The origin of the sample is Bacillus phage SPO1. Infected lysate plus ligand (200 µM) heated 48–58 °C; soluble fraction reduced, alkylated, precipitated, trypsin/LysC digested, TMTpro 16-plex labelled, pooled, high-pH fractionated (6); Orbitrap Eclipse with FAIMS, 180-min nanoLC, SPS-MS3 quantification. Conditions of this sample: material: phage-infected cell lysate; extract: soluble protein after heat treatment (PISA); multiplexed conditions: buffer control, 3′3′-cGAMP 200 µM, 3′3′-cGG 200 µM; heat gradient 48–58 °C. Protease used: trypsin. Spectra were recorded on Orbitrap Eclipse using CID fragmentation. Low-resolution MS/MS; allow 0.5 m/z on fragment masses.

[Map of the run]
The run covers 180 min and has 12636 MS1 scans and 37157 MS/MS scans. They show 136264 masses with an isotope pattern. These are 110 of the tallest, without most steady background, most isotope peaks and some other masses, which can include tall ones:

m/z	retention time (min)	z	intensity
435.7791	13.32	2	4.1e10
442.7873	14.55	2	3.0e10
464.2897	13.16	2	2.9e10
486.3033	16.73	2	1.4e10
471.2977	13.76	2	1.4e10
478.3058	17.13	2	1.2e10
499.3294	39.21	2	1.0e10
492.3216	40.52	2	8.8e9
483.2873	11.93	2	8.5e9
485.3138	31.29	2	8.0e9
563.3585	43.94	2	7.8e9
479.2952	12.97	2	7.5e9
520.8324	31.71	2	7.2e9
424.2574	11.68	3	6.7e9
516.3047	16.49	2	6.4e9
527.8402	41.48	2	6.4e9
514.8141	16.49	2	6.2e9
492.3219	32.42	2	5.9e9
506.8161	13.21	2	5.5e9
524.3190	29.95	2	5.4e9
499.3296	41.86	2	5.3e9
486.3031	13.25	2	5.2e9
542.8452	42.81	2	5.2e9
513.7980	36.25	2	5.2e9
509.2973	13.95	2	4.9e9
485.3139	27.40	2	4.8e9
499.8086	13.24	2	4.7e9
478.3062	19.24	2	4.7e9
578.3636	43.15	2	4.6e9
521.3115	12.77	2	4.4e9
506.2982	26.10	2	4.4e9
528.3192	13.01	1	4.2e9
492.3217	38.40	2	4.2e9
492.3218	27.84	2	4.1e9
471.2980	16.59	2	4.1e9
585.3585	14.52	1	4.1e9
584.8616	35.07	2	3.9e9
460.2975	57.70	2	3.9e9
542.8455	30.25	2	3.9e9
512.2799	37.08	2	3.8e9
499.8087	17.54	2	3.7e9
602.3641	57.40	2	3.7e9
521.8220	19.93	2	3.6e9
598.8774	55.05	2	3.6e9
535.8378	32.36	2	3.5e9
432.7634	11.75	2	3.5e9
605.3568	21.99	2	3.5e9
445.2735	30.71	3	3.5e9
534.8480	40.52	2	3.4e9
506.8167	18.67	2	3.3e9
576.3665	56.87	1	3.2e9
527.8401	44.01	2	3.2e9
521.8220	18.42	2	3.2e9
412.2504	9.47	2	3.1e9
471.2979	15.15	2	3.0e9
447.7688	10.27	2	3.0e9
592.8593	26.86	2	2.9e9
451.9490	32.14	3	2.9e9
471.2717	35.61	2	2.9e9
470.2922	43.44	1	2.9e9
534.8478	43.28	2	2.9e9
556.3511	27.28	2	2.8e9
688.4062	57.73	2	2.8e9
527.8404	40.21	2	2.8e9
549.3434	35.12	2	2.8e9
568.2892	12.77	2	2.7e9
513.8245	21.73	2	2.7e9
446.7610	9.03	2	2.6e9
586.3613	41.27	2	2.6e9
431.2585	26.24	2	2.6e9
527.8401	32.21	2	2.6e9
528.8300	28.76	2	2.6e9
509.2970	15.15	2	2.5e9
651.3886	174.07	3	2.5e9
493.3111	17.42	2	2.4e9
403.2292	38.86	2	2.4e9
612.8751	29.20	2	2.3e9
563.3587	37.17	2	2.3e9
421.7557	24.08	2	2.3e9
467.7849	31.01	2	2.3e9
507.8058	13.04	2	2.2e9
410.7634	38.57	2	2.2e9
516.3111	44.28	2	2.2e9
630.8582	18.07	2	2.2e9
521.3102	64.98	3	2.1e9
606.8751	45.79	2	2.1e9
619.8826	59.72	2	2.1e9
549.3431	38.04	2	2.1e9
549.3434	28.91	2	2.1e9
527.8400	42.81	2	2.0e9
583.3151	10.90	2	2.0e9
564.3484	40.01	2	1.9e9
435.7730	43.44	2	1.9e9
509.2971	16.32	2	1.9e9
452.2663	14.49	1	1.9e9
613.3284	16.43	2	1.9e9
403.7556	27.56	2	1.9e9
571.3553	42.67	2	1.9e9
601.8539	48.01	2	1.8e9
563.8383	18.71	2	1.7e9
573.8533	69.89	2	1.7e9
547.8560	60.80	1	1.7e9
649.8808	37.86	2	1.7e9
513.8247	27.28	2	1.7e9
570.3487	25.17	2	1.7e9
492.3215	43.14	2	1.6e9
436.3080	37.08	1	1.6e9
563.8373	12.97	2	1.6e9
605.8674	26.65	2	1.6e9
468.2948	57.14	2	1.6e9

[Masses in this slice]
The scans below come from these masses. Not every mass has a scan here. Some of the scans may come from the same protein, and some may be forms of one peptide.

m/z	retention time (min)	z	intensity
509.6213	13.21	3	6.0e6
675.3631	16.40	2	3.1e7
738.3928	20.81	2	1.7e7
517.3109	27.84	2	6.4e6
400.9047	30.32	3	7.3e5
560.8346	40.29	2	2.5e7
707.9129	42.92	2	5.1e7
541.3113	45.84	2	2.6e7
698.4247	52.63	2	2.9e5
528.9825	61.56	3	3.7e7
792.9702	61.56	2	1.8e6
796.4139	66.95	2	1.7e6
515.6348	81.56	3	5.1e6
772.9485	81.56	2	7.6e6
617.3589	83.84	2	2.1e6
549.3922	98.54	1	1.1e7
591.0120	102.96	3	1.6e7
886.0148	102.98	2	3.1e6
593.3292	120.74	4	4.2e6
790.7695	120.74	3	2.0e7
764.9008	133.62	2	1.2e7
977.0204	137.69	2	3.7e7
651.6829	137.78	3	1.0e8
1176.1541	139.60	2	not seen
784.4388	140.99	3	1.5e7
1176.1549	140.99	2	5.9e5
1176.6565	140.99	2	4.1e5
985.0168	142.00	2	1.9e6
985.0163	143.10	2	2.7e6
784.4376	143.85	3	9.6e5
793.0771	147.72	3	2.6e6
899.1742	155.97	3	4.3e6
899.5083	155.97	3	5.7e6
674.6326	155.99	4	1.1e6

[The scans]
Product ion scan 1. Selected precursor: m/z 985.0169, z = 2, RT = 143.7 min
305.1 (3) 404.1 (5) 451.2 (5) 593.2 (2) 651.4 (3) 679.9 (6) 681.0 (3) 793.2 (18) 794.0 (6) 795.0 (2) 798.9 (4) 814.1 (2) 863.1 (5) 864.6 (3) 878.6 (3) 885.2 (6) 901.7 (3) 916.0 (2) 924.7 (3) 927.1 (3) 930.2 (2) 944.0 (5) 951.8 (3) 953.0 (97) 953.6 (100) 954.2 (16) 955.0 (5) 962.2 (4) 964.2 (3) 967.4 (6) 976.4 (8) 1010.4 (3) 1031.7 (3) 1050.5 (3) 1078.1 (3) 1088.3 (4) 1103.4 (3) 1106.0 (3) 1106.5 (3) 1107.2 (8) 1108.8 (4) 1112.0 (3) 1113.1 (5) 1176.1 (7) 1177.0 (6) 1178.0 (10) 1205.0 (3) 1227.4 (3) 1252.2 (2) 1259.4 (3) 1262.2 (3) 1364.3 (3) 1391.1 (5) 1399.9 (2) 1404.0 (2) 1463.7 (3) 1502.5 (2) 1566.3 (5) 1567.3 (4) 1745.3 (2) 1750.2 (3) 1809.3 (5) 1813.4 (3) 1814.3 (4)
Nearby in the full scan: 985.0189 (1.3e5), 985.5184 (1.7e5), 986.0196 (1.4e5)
What it could be:
#1 (tmtpro)-VM(diox)IIPTDEEVM(ox)IAR - 35%
#2 other - 65%
Marked peaks:
863.1: y7
404.1: b1
679.9: b3
793.2: b4
1106.5: b7
1364.3: b9
1088.3: b7-18
681.0: b3 isotope
794.0: b4 isotope

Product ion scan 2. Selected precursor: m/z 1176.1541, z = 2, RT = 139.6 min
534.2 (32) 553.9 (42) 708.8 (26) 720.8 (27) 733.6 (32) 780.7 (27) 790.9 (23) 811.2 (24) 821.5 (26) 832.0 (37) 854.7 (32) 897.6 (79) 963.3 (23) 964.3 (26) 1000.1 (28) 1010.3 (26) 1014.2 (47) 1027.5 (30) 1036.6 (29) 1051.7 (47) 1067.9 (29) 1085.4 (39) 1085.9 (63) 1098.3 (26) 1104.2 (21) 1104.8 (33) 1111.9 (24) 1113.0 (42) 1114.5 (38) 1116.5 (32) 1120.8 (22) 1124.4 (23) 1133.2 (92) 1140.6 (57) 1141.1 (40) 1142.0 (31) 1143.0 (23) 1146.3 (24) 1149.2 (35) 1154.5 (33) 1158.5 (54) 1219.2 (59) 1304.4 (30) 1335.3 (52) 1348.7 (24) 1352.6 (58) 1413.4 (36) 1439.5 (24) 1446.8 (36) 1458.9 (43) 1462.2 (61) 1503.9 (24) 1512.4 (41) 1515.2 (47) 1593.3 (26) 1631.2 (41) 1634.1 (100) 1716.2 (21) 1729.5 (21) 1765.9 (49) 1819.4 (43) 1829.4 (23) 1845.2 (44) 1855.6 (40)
What it could be:
#1 (tmtpro)-LDAEVSVDGNNLVVNGK(tmtpro) - 90%
Marked peaks:
1819.4: y15
733.6: b4
1631.2: b13

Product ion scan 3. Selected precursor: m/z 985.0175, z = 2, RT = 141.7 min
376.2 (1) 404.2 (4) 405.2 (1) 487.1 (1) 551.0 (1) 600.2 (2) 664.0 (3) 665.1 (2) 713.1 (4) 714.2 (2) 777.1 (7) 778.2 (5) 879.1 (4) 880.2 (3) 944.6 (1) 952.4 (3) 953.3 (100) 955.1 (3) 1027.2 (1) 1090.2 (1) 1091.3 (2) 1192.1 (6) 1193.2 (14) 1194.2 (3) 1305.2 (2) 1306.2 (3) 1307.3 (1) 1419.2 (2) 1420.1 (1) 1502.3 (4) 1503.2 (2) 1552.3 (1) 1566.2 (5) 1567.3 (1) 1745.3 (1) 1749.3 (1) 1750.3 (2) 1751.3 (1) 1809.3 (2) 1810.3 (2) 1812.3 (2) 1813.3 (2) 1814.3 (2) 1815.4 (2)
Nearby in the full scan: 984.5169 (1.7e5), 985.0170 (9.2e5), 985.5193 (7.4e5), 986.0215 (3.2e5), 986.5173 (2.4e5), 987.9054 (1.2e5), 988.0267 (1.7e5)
What it could be:
#1 (tmtpro)-VM(ox)IIPTDEEVM(diox)IAR - 35%
#2 other - 65%
Marked peaks:
879.1: y7
1192.1: y10
1305.2: y11
404.2: b1
664.0: b3
777.1: b4
405.2: b1 isotope

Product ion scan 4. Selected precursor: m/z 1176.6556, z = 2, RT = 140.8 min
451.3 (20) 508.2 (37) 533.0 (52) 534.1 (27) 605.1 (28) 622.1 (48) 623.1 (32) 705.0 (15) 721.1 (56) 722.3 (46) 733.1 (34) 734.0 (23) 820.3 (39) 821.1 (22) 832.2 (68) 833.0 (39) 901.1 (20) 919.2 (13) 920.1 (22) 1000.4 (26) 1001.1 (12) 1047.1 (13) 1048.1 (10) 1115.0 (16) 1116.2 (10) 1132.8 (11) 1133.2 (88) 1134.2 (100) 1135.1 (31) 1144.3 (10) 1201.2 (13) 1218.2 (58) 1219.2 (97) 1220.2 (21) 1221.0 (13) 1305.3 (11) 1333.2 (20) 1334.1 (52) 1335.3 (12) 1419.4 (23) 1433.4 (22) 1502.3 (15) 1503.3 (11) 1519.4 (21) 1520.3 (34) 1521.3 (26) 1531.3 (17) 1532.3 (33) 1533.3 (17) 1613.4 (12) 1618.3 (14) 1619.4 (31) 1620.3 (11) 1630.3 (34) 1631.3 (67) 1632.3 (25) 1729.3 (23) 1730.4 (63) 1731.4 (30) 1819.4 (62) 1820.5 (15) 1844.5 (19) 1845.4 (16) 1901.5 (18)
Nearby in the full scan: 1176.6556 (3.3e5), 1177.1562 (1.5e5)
What it could be:
#1 (tmtpro)-LDAEVSVDGNNLVVNGK(tmtpro) via the M+1 peak - 99%
Marked peaks:
451.3: y1
508.2: y2
622.1: y3
721.1: y4
820.3: y5
1218.2: y9
533.0: b2
733.1: b4
832.2: b5
919.2: b6
1133.2: b8
605.1: y3-17
1000.4: b7-18
901.1: b6-18 or y15-18^2
821.1: y5 isotope
833.0: b5 isotope

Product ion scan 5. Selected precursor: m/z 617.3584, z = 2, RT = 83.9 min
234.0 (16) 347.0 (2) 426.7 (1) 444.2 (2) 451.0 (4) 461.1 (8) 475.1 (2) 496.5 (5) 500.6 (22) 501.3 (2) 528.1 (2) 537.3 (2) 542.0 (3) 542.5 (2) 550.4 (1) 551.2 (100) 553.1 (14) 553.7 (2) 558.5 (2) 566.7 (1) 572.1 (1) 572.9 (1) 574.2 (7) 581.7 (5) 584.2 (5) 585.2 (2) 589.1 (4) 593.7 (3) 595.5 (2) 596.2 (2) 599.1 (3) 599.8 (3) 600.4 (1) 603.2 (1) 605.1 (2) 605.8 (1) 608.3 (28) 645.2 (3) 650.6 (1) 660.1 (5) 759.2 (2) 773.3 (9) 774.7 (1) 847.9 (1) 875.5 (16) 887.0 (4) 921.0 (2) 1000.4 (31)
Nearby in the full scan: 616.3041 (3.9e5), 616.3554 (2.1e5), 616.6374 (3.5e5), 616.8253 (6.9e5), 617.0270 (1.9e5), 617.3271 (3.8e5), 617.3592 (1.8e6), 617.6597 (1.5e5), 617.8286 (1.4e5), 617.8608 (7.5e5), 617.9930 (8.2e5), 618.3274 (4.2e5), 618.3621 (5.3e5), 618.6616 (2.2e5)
What it could be:
#1 (tmtpro)-GIVAQNLTN - 99%
Marked peaks:
234.0: y2
347.0: y3
461.1: y4
589.1: y5
660.1: y6
759.2: y7
475.1: b2
574.2: b3
645.2: b4
773.3: b5
1000.4: b7
608.3: precursor-18^2

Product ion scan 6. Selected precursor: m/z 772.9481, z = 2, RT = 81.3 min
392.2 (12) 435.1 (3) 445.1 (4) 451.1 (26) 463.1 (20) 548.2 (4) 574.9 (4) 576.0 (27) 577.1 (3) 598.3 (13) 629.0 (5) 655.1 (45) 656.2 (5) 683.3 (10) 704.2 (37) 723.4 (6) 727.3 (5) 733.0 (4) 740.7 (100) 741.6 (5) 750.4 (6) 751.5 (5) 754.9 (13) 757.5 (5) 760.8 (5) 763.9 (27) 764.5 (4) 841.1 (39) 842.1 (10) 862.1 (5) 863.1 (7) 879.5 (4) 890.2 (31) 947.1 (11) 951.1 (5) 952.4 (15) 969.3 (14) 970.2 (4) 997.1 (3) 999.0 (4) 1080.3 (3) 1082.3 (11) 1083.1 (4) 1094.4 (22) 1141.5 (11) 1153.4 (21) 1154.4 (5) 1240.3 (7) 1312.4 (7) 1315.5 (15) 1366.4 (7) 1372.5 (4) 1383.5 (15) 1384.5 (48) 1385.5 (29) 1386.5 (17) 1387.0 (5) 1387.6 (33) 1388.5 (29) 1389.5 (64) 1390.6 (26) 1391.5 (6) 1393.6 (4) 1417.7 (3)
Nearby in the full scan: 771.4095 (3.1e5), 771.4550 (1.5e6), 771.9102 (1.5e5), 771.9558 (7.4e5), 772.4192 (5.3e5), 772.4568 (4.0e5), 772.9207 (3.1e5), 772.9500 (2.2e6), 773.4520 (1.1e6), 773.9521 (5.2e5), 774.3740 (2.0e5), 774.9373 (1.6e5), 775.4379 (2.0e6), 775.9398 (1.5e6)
What it could be:
#1 (tmtpro)-SAIQGEGFK(tmtpro) - 99%
Marked peaks:
451.1: y1
598.3: y2
655.1: y3
841.1: y5
969.3: y6
1082.3: y7
1153.4: y8
392.2: b1
463.1: b2
576.0: b3
704.2: b4
890.2: b6
947.1: b7
1094.4: b8
952.4: y6-17
445.1: b2-18
435.1: a2
548.2: a3
763.9: precursor-18^2
656.2: y3 isotope
842.1: y5 isotope
970.2: y6 isotope
1154.4: y8 isotope

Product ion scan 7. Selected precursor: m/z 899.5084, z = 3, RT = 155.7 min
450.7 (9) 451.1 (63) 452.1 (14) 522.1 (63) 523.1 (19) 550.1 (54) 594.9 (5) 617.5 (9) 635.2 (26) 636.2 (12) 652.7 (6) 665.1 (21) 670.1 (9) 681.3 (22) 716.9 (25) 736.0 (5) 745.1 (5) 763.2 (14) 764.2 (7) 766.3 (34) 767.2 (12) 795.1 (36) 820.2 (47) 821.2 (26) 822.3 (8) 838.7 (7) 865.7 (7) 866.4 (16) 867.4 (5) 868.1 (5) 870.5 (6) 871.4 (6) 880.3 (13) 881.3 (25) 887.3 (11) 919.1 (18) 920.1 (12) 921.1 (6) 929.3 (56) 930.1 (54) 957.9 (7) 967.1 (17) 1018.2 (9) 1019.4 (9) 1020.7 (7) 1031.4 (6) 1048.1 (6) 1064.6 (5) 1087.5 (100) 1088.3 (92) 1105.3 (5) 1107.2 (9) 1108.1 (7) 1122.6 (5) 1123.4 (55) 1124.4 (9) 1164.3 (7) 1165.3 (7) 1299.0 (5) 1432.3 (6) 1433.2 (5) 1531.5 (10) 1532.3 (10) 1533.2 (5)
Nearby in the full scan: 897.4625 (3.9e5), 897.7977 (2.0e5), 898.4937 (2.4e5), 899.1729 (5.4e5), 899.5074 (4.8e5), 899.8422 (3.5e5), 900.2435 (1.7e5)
What it could be:
#1 (tmtpro)-EGETVVVSGAAGAVGSTVGQIAK(tmtpro) via the M+1 peak - 99%
Marked peaks:
451.1: y1
522.1: y2
635.2: y3
763.2: y4
1164.3: y9
919.1: b6
1018.2: b7
1105.3: b8
652.7: b11^2
681.3: b12^2
716.9: b13^2
1531.5: b14
766.3: b14^2
795.1: b15^2
967.1: b19^2
1087.5: b21^2
1123.4: b22^2
957.9: b19-18^2
820.2: b5 or y5
929.3: b18-18^2 or y18-18^2
452.1: y1 isotope
523.1: y2 isotope
636.2: y3 isotope
764.2: y4 isotope
920.1: b6 isotope
1532.3: b14 isotope

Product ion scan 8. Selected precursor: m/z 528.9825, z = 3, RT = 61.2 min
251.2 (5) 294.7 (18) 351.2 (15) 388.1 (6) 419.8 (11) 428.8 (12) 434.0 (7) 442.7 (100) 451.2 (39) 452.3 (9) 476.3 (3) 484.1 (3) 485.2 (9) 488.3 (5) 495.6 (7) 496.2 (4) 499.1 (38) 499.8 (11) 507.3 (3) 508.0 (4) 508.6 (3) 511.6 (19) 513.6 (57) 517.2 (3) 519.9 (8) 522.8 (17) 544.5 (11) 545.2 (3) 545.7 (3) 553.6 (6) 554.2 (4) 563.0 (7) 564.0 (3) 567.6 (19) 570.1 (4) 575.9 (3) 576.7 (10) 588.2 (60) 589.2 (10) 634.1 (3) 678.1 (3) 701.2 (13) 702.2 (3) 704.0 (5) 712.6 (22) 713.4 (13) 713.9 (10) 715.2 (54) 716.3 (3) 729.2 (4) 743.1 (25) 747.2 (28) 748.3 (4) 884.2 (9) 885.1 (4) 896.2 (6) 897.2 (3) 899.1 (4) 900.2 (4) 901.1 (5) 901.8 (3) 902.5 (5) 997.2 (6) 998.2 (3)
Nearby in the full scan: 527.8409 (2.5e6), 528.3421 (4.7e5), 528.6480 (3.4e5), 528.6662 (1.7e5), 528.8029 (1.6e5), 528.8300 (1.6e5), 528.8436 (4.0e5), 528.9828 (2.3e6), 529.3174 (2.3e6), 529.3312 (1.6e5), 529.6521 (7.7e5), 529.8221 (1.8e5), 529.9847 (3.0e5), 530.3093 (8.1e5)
What it could be:
#1 (tmtpro)-EEALHLHK(tmtpro) - 99%
Marked peaks:
451.2: y1
588.2: y2
294.7: y2^2
701.2: y3
351.2: y3^2
419.8: y4^2
476.3: y5^2
511.6: y6^2
576.7: y7^2
563.0: b2
634.1: b3
747.2: b4
884.2: b5
442.7: b5^2
499.1: b6^2
570.1: y2-18
729.2: b4-18
522.8: precursor-18^3
452.3: y1 isotope
564.0: b2 isotope
589.2: y2 isotope
702.2: y3 isotope
748.3: b4 isotope
885.1: b5 isotope

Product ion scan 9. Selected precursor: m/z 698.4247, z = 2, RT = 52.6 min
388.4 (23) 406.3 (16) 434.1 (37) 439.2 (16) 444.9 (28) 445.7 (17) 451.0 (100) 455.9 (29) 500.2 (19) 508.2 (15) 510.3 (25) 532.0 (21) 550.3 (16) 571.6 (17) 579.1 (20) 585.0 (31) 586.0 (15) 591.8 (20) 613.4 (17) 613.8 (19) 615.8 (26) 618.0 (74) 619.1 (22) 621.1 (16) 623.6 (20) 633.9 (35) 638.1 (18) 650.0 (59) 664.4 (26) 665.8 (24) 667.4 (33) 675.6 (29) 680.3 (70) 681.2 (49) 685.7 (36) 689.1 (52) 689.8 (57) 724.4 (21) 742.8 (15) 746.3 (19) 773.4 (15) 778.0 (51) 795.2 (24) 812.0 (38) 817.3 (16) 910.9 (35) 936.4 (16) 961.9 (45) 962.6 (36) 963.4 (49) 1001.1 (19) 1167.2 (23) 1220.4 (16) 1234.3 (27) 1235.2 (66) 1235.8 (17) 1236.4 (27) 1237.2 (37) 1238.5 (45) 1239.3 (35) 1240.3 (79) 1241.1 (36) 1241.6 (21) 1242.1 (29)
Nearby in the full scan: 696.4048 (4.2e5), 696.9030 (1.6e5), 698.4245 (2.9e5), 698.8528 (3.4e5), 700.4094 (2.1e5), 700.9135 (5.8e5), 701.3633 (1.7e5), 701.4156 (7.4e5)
What it could be:
#1 (tmtpro)-EALQAQK(tmtpro) - 45%
#2 other - 55%
Marked peaks:
451.0: y1
579.1: y2
650.0: y3
778.0: y4
434.1: b1
618.0: b3
746.3: b4
817.3: b5
689.1: precursor-18^2
619.1: b3 isotope

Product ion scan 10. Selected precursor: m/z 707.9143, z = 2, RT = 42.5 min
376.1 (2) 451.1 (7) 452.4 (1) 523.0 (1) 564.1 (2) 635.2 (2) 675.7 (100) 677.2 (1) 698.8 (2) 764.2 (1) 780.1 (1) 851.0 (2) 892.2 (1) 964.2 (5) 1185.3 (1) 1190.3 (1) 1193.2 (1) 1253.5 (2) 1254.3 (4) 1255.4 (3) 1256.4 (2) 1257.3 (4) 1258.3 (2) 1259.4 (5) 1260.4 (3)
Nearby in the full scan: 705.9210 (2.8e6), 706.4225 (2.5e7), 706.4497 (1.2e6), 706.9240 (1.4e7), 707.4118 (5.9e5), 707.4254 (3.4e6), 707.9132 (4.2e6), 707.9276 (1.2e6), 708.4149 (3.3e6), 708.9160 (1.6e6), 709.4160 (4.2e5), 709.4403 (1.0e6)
What it could be:
#1 (tmtpro)-AM(ox)QEAIK(tmtpro) - 90%
Marked peaks:
451.1: y1
564.1: y2
635.2: y3
376.1: b1
780.1: b4
964.2: b6
698.8: precursor-18^2

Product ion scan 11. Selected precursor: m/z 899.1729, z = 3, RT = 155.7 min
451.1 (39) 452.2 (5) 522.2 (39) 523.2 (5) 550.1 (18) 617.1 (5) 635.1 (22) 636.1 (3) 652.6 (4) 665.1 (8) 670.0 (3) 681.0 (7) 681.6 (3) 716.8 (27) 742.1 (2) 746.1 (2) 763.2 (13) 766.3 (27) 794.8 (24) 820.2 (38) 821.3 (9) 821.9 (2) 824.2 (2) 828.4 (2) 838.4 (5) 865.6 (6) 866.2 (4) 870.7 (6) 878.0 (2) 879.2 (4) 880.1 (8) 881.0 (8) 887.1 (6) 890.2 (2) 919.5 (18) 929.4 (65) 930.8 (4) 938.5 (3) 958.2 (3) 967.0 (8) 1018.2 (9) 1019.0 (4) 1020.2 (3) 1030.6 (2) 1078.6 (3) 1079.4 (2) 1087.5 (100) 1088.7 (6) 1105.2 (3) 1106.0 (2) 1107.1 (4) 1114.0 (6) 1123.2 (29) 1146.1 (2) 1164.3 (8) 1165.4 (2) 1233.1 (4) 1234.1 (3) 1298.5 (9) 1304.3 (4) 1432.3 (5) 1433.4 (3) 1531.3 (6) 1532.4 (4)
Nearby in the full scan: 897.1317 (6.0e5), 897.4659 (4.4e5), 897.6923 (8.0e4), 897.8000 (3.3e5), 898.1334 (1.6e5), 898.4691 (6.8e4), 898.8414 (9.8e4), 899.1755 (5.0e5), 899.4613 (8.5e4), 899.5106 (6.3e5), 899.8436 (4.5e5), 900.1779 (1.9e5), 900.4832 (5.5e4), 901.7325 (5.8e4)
What it could be:
#1 (tmtpro)-EGETVVVSGAAGAVGSTVGQIAK(tmtpro) - 99%
Marked peaks:
451.1: y1
522.2: y2
635.1: y3
763.2: y4
1164.3: y9
1018.2: b7
1304.3: b11
652.6: b11^2
716.8: b13^2
766.3: b14^2
794.8: b15^2
838.4: b16^2
967.0: b19^2
1087.5: b21^2
820.2: y5 or b5
919.5: y6 or b6
929.4: b18-18^2 or y18-18^2
1123.2: b22^2 or y22-17^2
452.2: y1 isotope
523.2: y2 isotope
636.1: y3 isotope
1165.4: y9 isotope

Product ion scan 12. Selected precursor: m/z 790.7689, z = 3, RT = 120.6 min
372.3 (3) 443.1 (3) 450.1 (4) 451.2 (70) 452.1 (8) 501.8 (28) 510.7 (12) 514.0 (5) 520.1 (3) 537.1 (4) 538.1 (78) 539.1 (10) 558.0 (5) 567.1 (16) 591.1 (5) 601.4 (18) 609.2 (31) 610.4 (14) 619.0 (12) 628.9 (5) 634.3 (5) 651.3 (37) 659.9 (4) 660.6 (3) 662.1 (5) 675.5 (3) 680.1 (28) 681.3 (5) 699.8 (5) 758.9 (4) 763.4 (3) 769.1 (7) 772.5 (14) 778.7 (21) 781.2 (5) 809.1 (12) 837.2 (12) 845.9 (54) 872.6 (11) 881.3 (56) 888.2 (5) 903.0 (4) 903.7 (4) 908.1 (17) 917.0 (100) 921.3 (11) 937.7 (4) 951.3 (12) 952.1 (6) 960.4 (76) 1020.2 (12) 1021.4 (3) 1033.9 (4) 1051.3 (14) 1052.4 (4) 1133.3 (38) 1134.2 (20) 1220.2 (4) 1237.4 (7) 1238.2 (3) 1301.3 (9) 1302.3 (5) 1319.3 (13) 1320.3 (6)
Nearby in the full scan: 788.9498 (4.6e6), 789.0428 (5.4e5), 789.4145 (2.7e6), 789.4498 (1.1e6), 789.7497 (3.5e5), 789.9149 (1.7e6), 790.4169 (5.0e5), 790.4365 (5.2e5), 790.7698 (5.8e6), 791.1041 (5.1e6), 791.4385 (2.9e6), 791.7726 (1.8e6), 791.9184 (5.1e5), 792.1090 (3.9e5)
What it could be:
#1 (tmtpro)-SEIEGTVISVNQEAASK(tmtpro) - 99%
Marked peaks:
451.2: y1
538.1: y2
609.2: y3
680.1: y4
809.1: y5
1051.3: y7
1237.4: y9
619.0: y9^2
634.3: b3
921.3: b6
1020.2: b7
510.7: b7^2
1133.3: b8
1319.3: b10
781.2: b12^2
845.9: b13^2
881.3: b14^2
917.0: b15^2
960.4: b16^2
520.1: y2-18
591.1: y3-18
662.1: y4-18
651.3: b10-18^2
772.5: b12-18^2
951.3: b16-18^2
837.2: b13-18^2 or b13-17^2
452.1: y1 isotope
539.1: y2 isotope
610.4: y3 isotope
1021.4: b7 isotope
1052.4: y7 isotope
1134.2: b8 isotope
1238.2: y9 isotope
1320.3: b10 isotope

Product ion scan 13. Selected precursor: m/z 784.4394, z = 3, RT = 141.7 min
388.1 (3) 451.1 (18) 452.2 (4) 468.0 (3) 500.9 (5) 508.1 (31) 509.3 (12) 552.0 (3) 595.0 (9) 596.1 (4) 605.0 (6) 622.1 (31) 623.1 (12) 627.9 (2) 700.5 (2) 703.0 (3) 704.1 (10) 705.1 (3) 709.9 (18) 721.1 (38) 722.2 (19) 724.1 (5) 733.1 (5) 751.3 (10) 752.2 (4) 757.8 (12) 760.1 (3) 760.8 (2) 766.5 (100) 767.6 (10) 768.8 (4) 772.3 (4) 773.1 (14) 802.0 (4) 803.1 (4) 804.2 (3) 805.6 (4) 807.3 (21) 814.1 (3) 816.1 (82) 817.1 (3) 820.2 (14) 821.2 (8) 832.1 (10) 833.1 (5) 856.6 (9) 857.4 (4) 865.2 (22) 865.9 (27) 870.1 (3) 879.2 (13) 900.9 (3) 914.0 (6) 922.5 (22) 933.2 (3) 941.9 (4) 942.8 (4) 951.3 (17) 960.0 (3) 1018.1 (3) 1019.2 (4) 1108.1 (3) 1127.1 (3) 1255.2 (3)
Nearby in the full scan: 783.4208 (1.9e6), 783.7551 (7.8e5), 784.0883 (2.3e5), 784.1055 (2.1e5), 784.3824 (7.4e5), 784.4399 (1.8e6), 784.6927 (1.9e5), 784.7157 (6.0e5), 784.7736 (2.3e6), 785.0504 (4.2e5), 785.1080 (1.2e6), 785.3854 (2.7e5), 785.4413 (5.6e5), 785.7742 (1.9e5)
What it could be:
#1 (tmtpro)-LDAEVSVDGNNLVVNGK(tmtpro) - 99%
Marked peaks:
451.1: y1
508.1: y2
622.1: y3
721.1: y4
820.2: y5
760.1: y12^2
733.1: b4
832.1: b5
709.9: b11^2
766.5: b12^2
816.1: b13^2
922.5: b15^2
951.3: b16^2
605.0: y3-17
704.1: y4-17
751.3: y12-18^2
814.1: b5-18
865.2: b14^2 or y14-18^2
452.2: y1 isotope
509.3: y2 isotope
623.1: y3 isotope
705.1: y4-17 isotope
722.2: y4 isotope
821.2: y5 isotope
833.1: b5 isotope

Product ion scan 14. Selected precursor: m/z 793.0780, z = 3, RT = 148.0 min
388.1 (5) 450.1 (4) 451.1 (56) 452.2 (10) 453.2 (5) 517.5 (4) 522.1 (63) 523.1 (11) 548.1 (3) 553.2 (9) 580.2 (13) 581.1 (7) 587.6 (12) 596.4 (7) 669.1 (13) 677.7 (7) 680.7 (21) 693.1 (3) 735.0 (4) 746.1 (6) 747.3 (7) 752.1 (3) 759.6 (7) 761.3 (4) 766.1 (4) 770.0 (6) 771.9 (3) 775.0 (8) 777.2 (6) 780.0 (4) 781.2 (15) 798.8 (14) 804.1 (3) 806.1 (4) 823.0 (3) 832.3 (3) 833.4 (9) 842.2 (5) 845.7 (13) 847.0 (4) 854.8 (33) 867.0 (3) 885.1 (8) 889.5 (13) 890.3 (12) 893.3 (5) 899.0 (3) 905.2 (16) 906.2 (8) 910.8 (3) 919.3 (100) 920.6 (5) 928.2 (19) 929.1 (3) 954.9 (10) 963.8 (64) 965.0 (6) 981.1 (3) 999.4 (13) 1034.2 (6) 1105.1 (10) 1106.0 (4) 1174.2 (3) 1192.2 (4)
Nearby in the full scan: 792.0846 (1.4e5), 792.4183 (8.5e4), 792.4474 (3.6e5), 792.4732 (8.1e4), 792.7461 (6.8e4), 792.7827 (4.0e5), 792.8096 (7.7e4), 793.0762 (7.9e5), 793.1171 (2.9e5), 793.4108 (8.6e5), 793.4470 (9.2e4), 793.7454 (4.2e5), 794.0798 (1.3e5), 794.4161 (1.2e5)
What it could be:
#1 (tmtpro)-TEAEAVEASWNDTFAK(tmtpro) - 99%
Marked peaks:
451.1: y1
522.1: y2
669.1: y3
885.1: y5
999.4: y6
735.0: b4
806.1: b5
905.2: b6
1034.2: b7
1105.1: b8
553.2: b8^2
804.1: b12^2
854.8: b13^2
928.2: b14^2
963.8: b15^2
587.6: b9-18^2
680.7: b10-18^2
845.7: b13-18^2
919.3: b14-18^2
954.9: b15-18^2
452.2: y1 isotope
523.1: y2 isotope
906.2: b6 isotope
1106.0: b8 isotope

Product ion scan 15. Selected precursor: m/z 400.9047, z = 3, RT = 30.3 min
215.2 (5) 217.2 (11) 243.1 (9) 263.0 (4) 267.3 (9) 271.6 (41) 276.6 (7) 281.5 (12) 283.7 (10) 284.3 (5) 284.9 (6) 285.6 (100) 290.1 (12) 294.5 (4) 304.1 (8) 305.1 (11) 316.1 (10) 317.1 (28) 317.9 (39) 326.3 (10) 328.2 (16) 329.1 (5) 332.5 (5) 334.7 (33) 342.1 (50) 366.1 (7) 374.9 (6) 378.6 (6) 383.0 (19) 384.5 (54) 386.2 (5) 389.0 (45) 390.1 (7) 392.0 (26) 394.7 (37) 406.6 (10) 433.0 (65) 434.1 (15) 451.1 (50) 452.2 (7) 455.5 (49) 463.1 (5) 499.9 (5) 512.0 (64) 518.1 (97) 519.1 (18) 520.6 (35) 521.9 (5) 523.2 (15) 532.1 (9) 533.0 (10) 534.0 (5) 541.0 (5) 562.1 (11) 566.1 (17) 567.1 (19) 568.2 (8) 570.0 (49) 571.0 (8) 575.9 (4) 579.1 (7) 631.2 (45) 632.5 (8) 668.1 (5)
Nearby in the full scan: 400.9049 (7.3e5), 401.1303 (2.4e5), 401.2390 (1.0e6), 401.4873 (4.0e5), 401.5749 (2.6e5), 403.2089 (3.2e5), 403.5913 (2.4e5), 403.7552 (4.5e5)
What it could be:
#1 (tmtpro)-QHLELTR - 95%
Marked peaks:
389.0: y3
518.1: y4
631.2: y5
316.1: y5^2
384.5: y6^2
433.0: b1
570.0: b2
285.6: b2^2
342.1: b3^2
406.6: b4^2
463.1: b5^2
394.7: precursor-18^3
390.1: y3 isotope
434.1: b1 isotope
519.1: y4 isotope
571.0: b2 isotope

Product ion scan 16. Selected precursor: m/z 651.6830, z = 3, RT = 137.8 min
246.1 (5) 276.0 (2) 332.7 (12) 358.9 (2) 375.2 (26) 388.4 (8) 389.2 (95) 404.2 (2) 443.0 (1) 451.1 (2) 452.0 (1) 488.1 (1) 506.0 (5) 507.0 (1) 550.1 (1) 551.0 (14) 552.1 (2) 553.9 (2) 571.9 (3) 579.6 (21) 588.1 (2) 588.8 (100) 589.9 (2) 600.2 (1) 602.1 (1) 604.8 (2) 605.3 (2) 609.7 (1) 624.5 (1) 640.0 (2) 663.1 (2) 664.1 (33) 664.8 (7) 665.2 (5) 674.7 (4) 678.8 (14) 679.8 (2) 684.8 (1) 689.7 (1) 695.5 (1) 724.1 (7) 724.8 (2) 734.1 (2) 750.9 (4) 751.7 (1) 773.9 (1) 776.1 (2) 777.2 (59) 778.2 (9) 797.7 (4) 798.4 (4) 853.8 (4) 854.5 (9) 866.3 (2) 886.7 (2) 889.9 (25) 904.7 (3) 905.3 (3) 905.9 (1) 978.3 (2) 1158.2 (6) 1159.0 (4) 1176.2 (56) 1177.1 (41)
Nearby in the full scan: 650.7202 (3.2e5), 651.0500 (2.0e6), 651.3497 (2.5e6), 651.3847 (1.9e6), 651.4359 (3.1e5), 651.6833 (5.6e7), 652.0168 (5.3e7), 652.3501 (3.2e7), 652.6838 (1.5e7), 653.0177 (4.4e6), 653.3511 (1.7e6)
What it could be:
#1 (tmtpro)-VM(ox)IIPTDEEVM(ox)IAR - 99%
Marked peaks:
506.0: y4
734.1: y6
978.3: y8
1176.2: y10
588.8: y10^2
404.2: b1
551.0: b2
664.1: b3
332.7: b3^2
777.2: b4
389.2: b4^2
674.7: b9^2
724.1: b10^2
797.7: b11^2
854.5: b12^2
889.9: b13^2
579.6: y10-18^2
507.0: y4 isotope
552.1: b2 isotope
778.2: b4 isotope
1177.1: y10 isotope

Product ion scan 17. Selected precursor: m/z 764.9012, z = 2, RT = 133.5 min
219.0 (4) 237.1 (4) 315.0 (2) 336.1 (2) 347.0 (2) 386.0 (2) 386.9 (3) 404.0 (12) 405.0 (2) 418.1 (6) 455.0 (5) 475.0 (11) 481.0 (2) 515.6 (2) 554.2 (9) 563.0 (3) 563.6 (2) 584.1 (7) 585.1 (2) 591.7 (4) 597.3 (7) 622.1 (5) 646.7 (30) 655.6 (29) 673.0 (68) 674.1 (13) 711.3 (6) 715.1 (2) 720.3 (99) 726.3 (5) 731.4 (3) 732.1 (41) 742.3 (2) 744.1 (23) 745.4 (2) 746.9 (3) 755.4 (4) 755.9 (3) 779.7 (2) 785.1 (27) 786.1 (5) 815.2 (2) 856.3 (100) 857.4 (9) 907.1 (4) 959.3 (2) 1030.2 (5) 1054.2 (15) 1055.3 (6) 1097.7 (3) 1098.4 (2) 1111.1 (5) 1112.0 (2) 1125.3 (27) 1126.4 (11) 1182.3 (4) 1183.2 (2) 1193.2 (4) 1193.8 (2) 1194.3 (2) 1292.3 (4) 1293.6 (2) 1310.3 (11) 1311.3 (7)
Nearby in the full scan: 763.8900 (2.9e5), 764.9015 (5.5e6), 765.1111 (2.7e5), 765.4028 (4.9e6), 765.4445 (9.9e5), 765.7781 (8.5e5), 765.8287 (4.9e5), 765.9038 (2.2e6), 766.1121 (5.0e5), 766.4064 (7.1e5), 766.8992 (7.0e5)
What it could be:
#1 (tmtpro)-LGFYAPTAGQEA - 99%
Marked peaks:
219.0: y2
347.0: y3
404.0: y4
673.0: y7
744.1: y8
907.1: y9
1111.1: y11
418.1: b1
622.1: b3
785.1: b4
856.3: b5
1125.3: b8
1182.3: b9
1310.3: b10
386.0: y4-18
386.9: y4-17
1292.3: b10-18
475.0: y5 or b2
1054.2: y10 or b7
405.0: y4 isotope
674.1: y7 isotope
786.1: b4 isotope
857.4: b5 isotope
1112.0: y11 isotope
1126.4: b8 isotope
1183.2: b9 isotope
1311.3: b10 isotope

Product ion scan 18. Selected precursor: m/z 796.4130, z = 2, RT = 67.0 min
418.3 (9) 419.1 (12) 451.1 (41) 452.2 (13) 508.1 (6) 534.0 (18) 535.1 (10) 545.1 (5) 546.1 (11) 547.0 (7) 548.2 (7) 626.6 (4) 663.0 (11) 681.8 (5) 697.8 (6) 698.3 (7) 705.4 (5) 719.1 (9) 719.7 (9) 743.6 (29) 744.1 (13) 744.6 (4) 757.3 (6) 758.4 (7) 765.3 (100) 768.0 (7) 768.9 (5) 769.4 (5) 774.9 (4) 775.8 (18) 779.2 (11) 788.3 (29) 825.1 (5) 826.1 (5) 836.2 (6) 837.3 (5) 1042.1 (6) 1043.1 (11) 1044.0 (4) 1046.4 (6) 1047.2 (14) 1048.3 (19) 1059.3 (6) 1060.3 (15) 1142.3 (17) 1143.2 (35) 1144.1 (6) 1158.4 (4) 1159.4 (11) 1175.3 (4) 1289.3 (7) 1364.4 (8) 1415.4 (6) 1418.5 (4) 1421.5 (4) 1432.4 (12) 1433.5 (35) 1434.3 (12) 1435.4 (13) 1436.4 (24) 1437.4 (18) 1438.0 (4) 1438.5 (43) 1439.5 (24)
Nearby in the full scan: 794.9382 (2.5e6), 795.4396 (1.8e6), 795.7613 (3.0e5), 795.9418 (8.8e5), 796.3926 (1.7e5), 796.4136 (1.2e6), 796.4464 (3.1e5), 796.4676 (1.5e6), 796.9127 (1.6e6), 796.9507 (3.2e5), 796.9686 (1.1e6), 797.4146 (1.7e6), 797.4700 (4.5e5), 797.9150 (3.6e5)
What it could be: no reliable match

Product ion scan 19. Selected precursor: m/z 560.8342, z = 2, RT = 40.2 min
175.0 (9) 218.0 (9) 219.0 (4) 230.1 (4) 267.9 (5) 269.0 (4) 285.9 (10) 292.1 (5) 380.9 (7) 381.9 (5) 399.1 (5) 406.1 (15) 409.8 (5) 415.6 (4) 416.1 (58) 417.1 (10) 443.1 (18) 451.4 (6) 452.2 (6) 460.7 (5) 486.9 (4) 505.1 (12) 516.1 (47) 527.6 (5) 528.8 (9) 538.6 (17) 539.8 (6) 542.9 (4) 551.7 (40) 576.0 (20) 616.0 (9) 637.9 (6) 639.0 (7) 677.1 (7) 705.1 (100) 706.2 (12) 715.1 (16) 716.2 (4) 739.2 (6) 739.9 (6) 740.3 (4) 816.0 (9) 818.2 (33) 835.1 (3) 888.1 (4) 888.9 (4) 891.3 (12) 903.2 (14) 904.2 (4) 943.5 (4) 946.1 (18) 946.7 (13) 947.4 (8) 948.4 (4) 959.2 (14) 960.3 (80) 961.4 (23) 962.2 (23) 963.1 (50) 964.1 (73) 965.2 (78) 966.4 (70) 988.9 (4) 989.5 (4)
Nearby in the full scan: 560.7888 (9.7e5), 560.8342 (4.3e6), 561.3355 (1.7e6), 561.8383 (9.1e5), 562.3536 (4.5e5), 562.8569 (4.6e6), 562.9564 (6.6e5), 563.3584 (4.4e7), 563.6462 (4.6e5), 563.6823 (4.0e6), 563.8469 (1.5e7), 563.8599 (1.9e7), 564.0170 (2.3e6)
What it could be:
#1 (tmtpro)-TVAELQR - 99%
Marked peaks:
175.0: y1
416.1: y3
616.0: y5
715.1: y6
406.1: b1
505.1: b2
576.0: b3
705.1: b4
818.2: b5
946.1: b6
285.9: y2-17
399.1: y3-17
551.7: precursor-18^2
417.1: y3 isotope
706.2: b4 isotope
716.2: y6 isotope

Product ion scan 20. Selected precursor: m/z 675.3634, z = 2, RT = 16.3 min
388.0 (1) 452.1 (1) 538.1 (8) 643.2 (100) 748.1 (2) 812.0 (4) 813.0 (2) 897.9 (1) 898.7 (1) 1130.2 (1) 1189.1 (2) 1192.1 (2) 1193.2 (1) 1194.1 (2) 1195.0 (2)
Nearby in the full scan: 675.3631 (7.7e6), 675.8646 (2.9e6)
What it could be:
#1 (tmtpro)-M(ox)SGTDSK(tmtpro) - 45%
#2 other - 55%
Marked peaks:
538.1: y2
452.1: b1
812.0: b5
813.0: b5 isotope

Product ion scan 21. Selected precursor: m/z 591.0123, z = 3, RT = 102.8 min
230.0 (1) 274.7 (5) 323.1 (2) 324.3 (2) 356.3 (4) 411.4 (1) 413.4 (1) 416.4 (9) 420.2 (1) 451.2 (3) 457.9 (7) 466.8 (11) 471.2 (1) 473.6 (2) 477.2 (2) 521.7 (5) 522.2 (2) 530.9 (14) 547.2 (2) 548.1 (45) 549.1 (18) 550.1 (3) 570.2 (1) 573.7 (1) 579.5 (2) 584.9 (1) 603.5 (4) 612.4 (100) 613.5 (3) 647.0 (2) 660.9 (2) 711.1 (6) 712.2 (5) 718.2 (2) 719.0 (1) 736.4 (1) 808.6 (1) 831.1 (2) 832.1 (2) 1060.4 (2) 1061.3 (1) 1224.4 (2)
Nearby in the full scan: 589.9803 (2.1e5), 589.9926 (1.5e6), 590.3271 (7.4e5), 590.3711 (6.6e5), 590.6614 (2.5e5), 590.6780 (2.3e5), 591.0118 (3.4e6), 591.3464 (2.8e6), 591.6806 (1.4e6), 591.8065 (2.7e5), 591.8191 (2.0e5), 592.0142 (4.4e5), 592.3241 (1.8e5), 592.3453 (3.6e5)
What it could be:
#1 (tmtpro)-DGAVALTQYPK(tmtpro) - 99%
Marked peaks:
451.2: y1
356.3: y3^2
718.2: b5
416.4: b6^2
466.8: b7^2
1060.4: b8
530.9: b8^2
521.7: b8-18^2
548.1: y2 or b3
612.4: y8^2 or b9^2
1061.3: b8 isotope

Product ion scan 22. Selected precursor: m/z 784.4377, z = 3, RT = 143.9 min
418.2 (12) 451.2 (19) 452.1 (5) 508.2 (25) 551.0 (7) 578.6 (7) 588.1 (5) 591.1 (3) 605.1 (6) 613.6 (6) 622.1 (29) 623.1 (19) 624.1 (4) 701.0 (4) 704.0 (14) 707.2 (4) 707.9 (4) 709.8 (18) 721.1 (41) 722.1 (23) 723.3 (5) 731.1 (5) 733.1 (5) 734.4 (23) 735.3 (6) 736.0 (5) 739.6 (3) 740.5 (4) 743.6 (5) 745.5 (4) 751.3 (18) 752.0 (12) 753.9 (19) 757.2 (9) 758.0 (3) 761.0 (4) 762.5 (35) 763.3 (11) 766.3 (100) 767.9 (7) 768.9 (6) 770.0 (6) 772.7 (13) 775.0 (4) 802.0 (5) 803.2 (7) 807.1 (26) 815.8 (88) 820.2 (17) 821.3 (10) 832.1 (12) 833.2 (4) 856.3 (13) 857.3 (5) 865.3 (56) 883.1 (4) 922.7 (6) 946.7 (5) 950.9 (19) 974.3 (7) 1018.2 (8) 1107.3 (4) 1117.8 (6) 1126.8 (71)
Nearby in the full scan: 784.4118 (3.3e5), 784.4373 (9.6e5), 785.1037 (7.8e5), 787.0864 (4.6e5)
The same precursor as scan 13, but 2 min later. The peaks in common include scan 13's b12^2, b13^2, b16^2, y1, y2, y3, y4 and y5.
What it could be:
#1 (tmtpro)-LDAEVSVDGNNLVVNGK(tmtpro) - 99%
Marked peaks:
451.2: y1
508.2: y2
622.1: y3
721.1: y4
820.2: y5
418.2: b1
733.1: b4
832.1: b5
1018.2: b7
709.8: b11^2
766.3: b12^2
815.8: b13^2
865.3: b14^2
950.9: b16^2
605.1: y3-17
803.2: y5-17
751.3: y12-18^2
757.2: b12-18^2
856.3: b14-18^2
452.1: y1 isotope
722.1: y4 isotope
821.3: y5 isotope
833.2: b5 isotope

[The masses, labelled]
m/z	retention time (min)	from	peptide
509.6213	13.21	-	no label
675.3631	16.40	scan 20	(tmtpro)-M(ox)SGTDSK(tmtpro) (only a guess)
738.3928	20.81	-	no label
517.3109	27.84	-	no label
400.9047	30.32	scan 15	(tmtpro)-QHLELTR
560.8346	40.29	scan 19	(tmtpro)-TVAELQR
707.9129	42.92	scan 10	(tmtpro)-AM(ox)QEAIK(tmtpro)
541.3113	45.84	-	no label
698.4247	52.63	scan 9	(tmtpro)-EALQAQK(tmtpro) (only a guess)
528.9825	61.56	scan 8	(tmtpro)-EEALHLHK(tmtpro)
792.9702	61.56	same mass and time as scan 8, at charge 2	(tmtpro)-EEALHLHK(tmtpro)
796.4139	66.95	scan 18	no label
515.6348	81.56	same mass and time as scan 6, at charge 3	(tmtpro)-SAIQGEGFK(tmtpro)
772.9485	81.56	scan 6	(tmtpro)-SAIQGEGFK(tmtpro)
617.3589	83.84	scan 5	(tmtpro)-GIVAQNLTN
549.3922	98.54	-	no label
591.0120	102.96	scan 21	(tmtpro)-DGAVALTQYPK(tmtpro)
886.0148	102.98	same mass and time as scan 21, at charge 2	(tmtpro)-DGAVALTQYPK(tmtpro)
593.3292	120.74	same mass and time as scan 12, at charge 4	(tmtpro)-SEIEGTVISVNQEAASK(tmtpro)
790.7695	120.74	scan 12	(tmtpro)-SEIEGTVISVNQEAASK(tmtpro)
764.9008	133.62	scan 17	(tmtpro)-LGFYAPTAGQEA
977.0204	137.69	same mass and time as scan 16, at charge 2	(tmtpro)-VM(ox)IIPTDEEVM(ox)IAR
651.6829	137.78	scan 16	(tmtpro)-VM(ox)IIPTDEEVM(ox)IAR
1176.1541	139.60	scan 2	(tmtpro)-LDAEVSVDGNNLVVNGK(tmtpro)
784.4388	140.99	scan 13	(tmtpro)-LDAEVSVDGNNLVVNGK(tmtpro)
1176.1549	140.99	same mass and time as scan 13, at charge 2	(tmtpro)-LDAEVSVDGNNLVVNGK(tmtpro)
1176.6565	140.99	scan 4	(tmtpro)-LDAEVSVDGNNLVVNGK(tmtpro) via the M+1 peak
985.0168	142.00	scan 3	(tmtpro)-VM(ox)IIPTDEEVM(diox)IAR (only a guess)
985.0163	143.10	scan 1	(tmtpro)-VM(diox)IIPTDEEVM(ox)IAR (only a guess)
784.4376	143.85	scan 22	(tmtpro)-LDAEVSVDGNNLVVNGK(tmtpro)
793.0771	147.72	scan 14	(tmtpro)-TEAEAVEASWNDTFAK(tmtpro)
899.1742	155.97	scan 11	(tmtpro)-EGETVVVSGAAGAVGSTVGQIAK(tmtpro)
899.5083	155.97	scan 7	(tmtpro)-EGETVVVSGAAGAVGSTVGQIAK(tmtpro) via the M+1 peak
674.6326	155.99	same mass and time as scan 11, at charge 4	(tmtpro)-EGETVVVSGAAGAVGSTVGQIAK(tmtpro)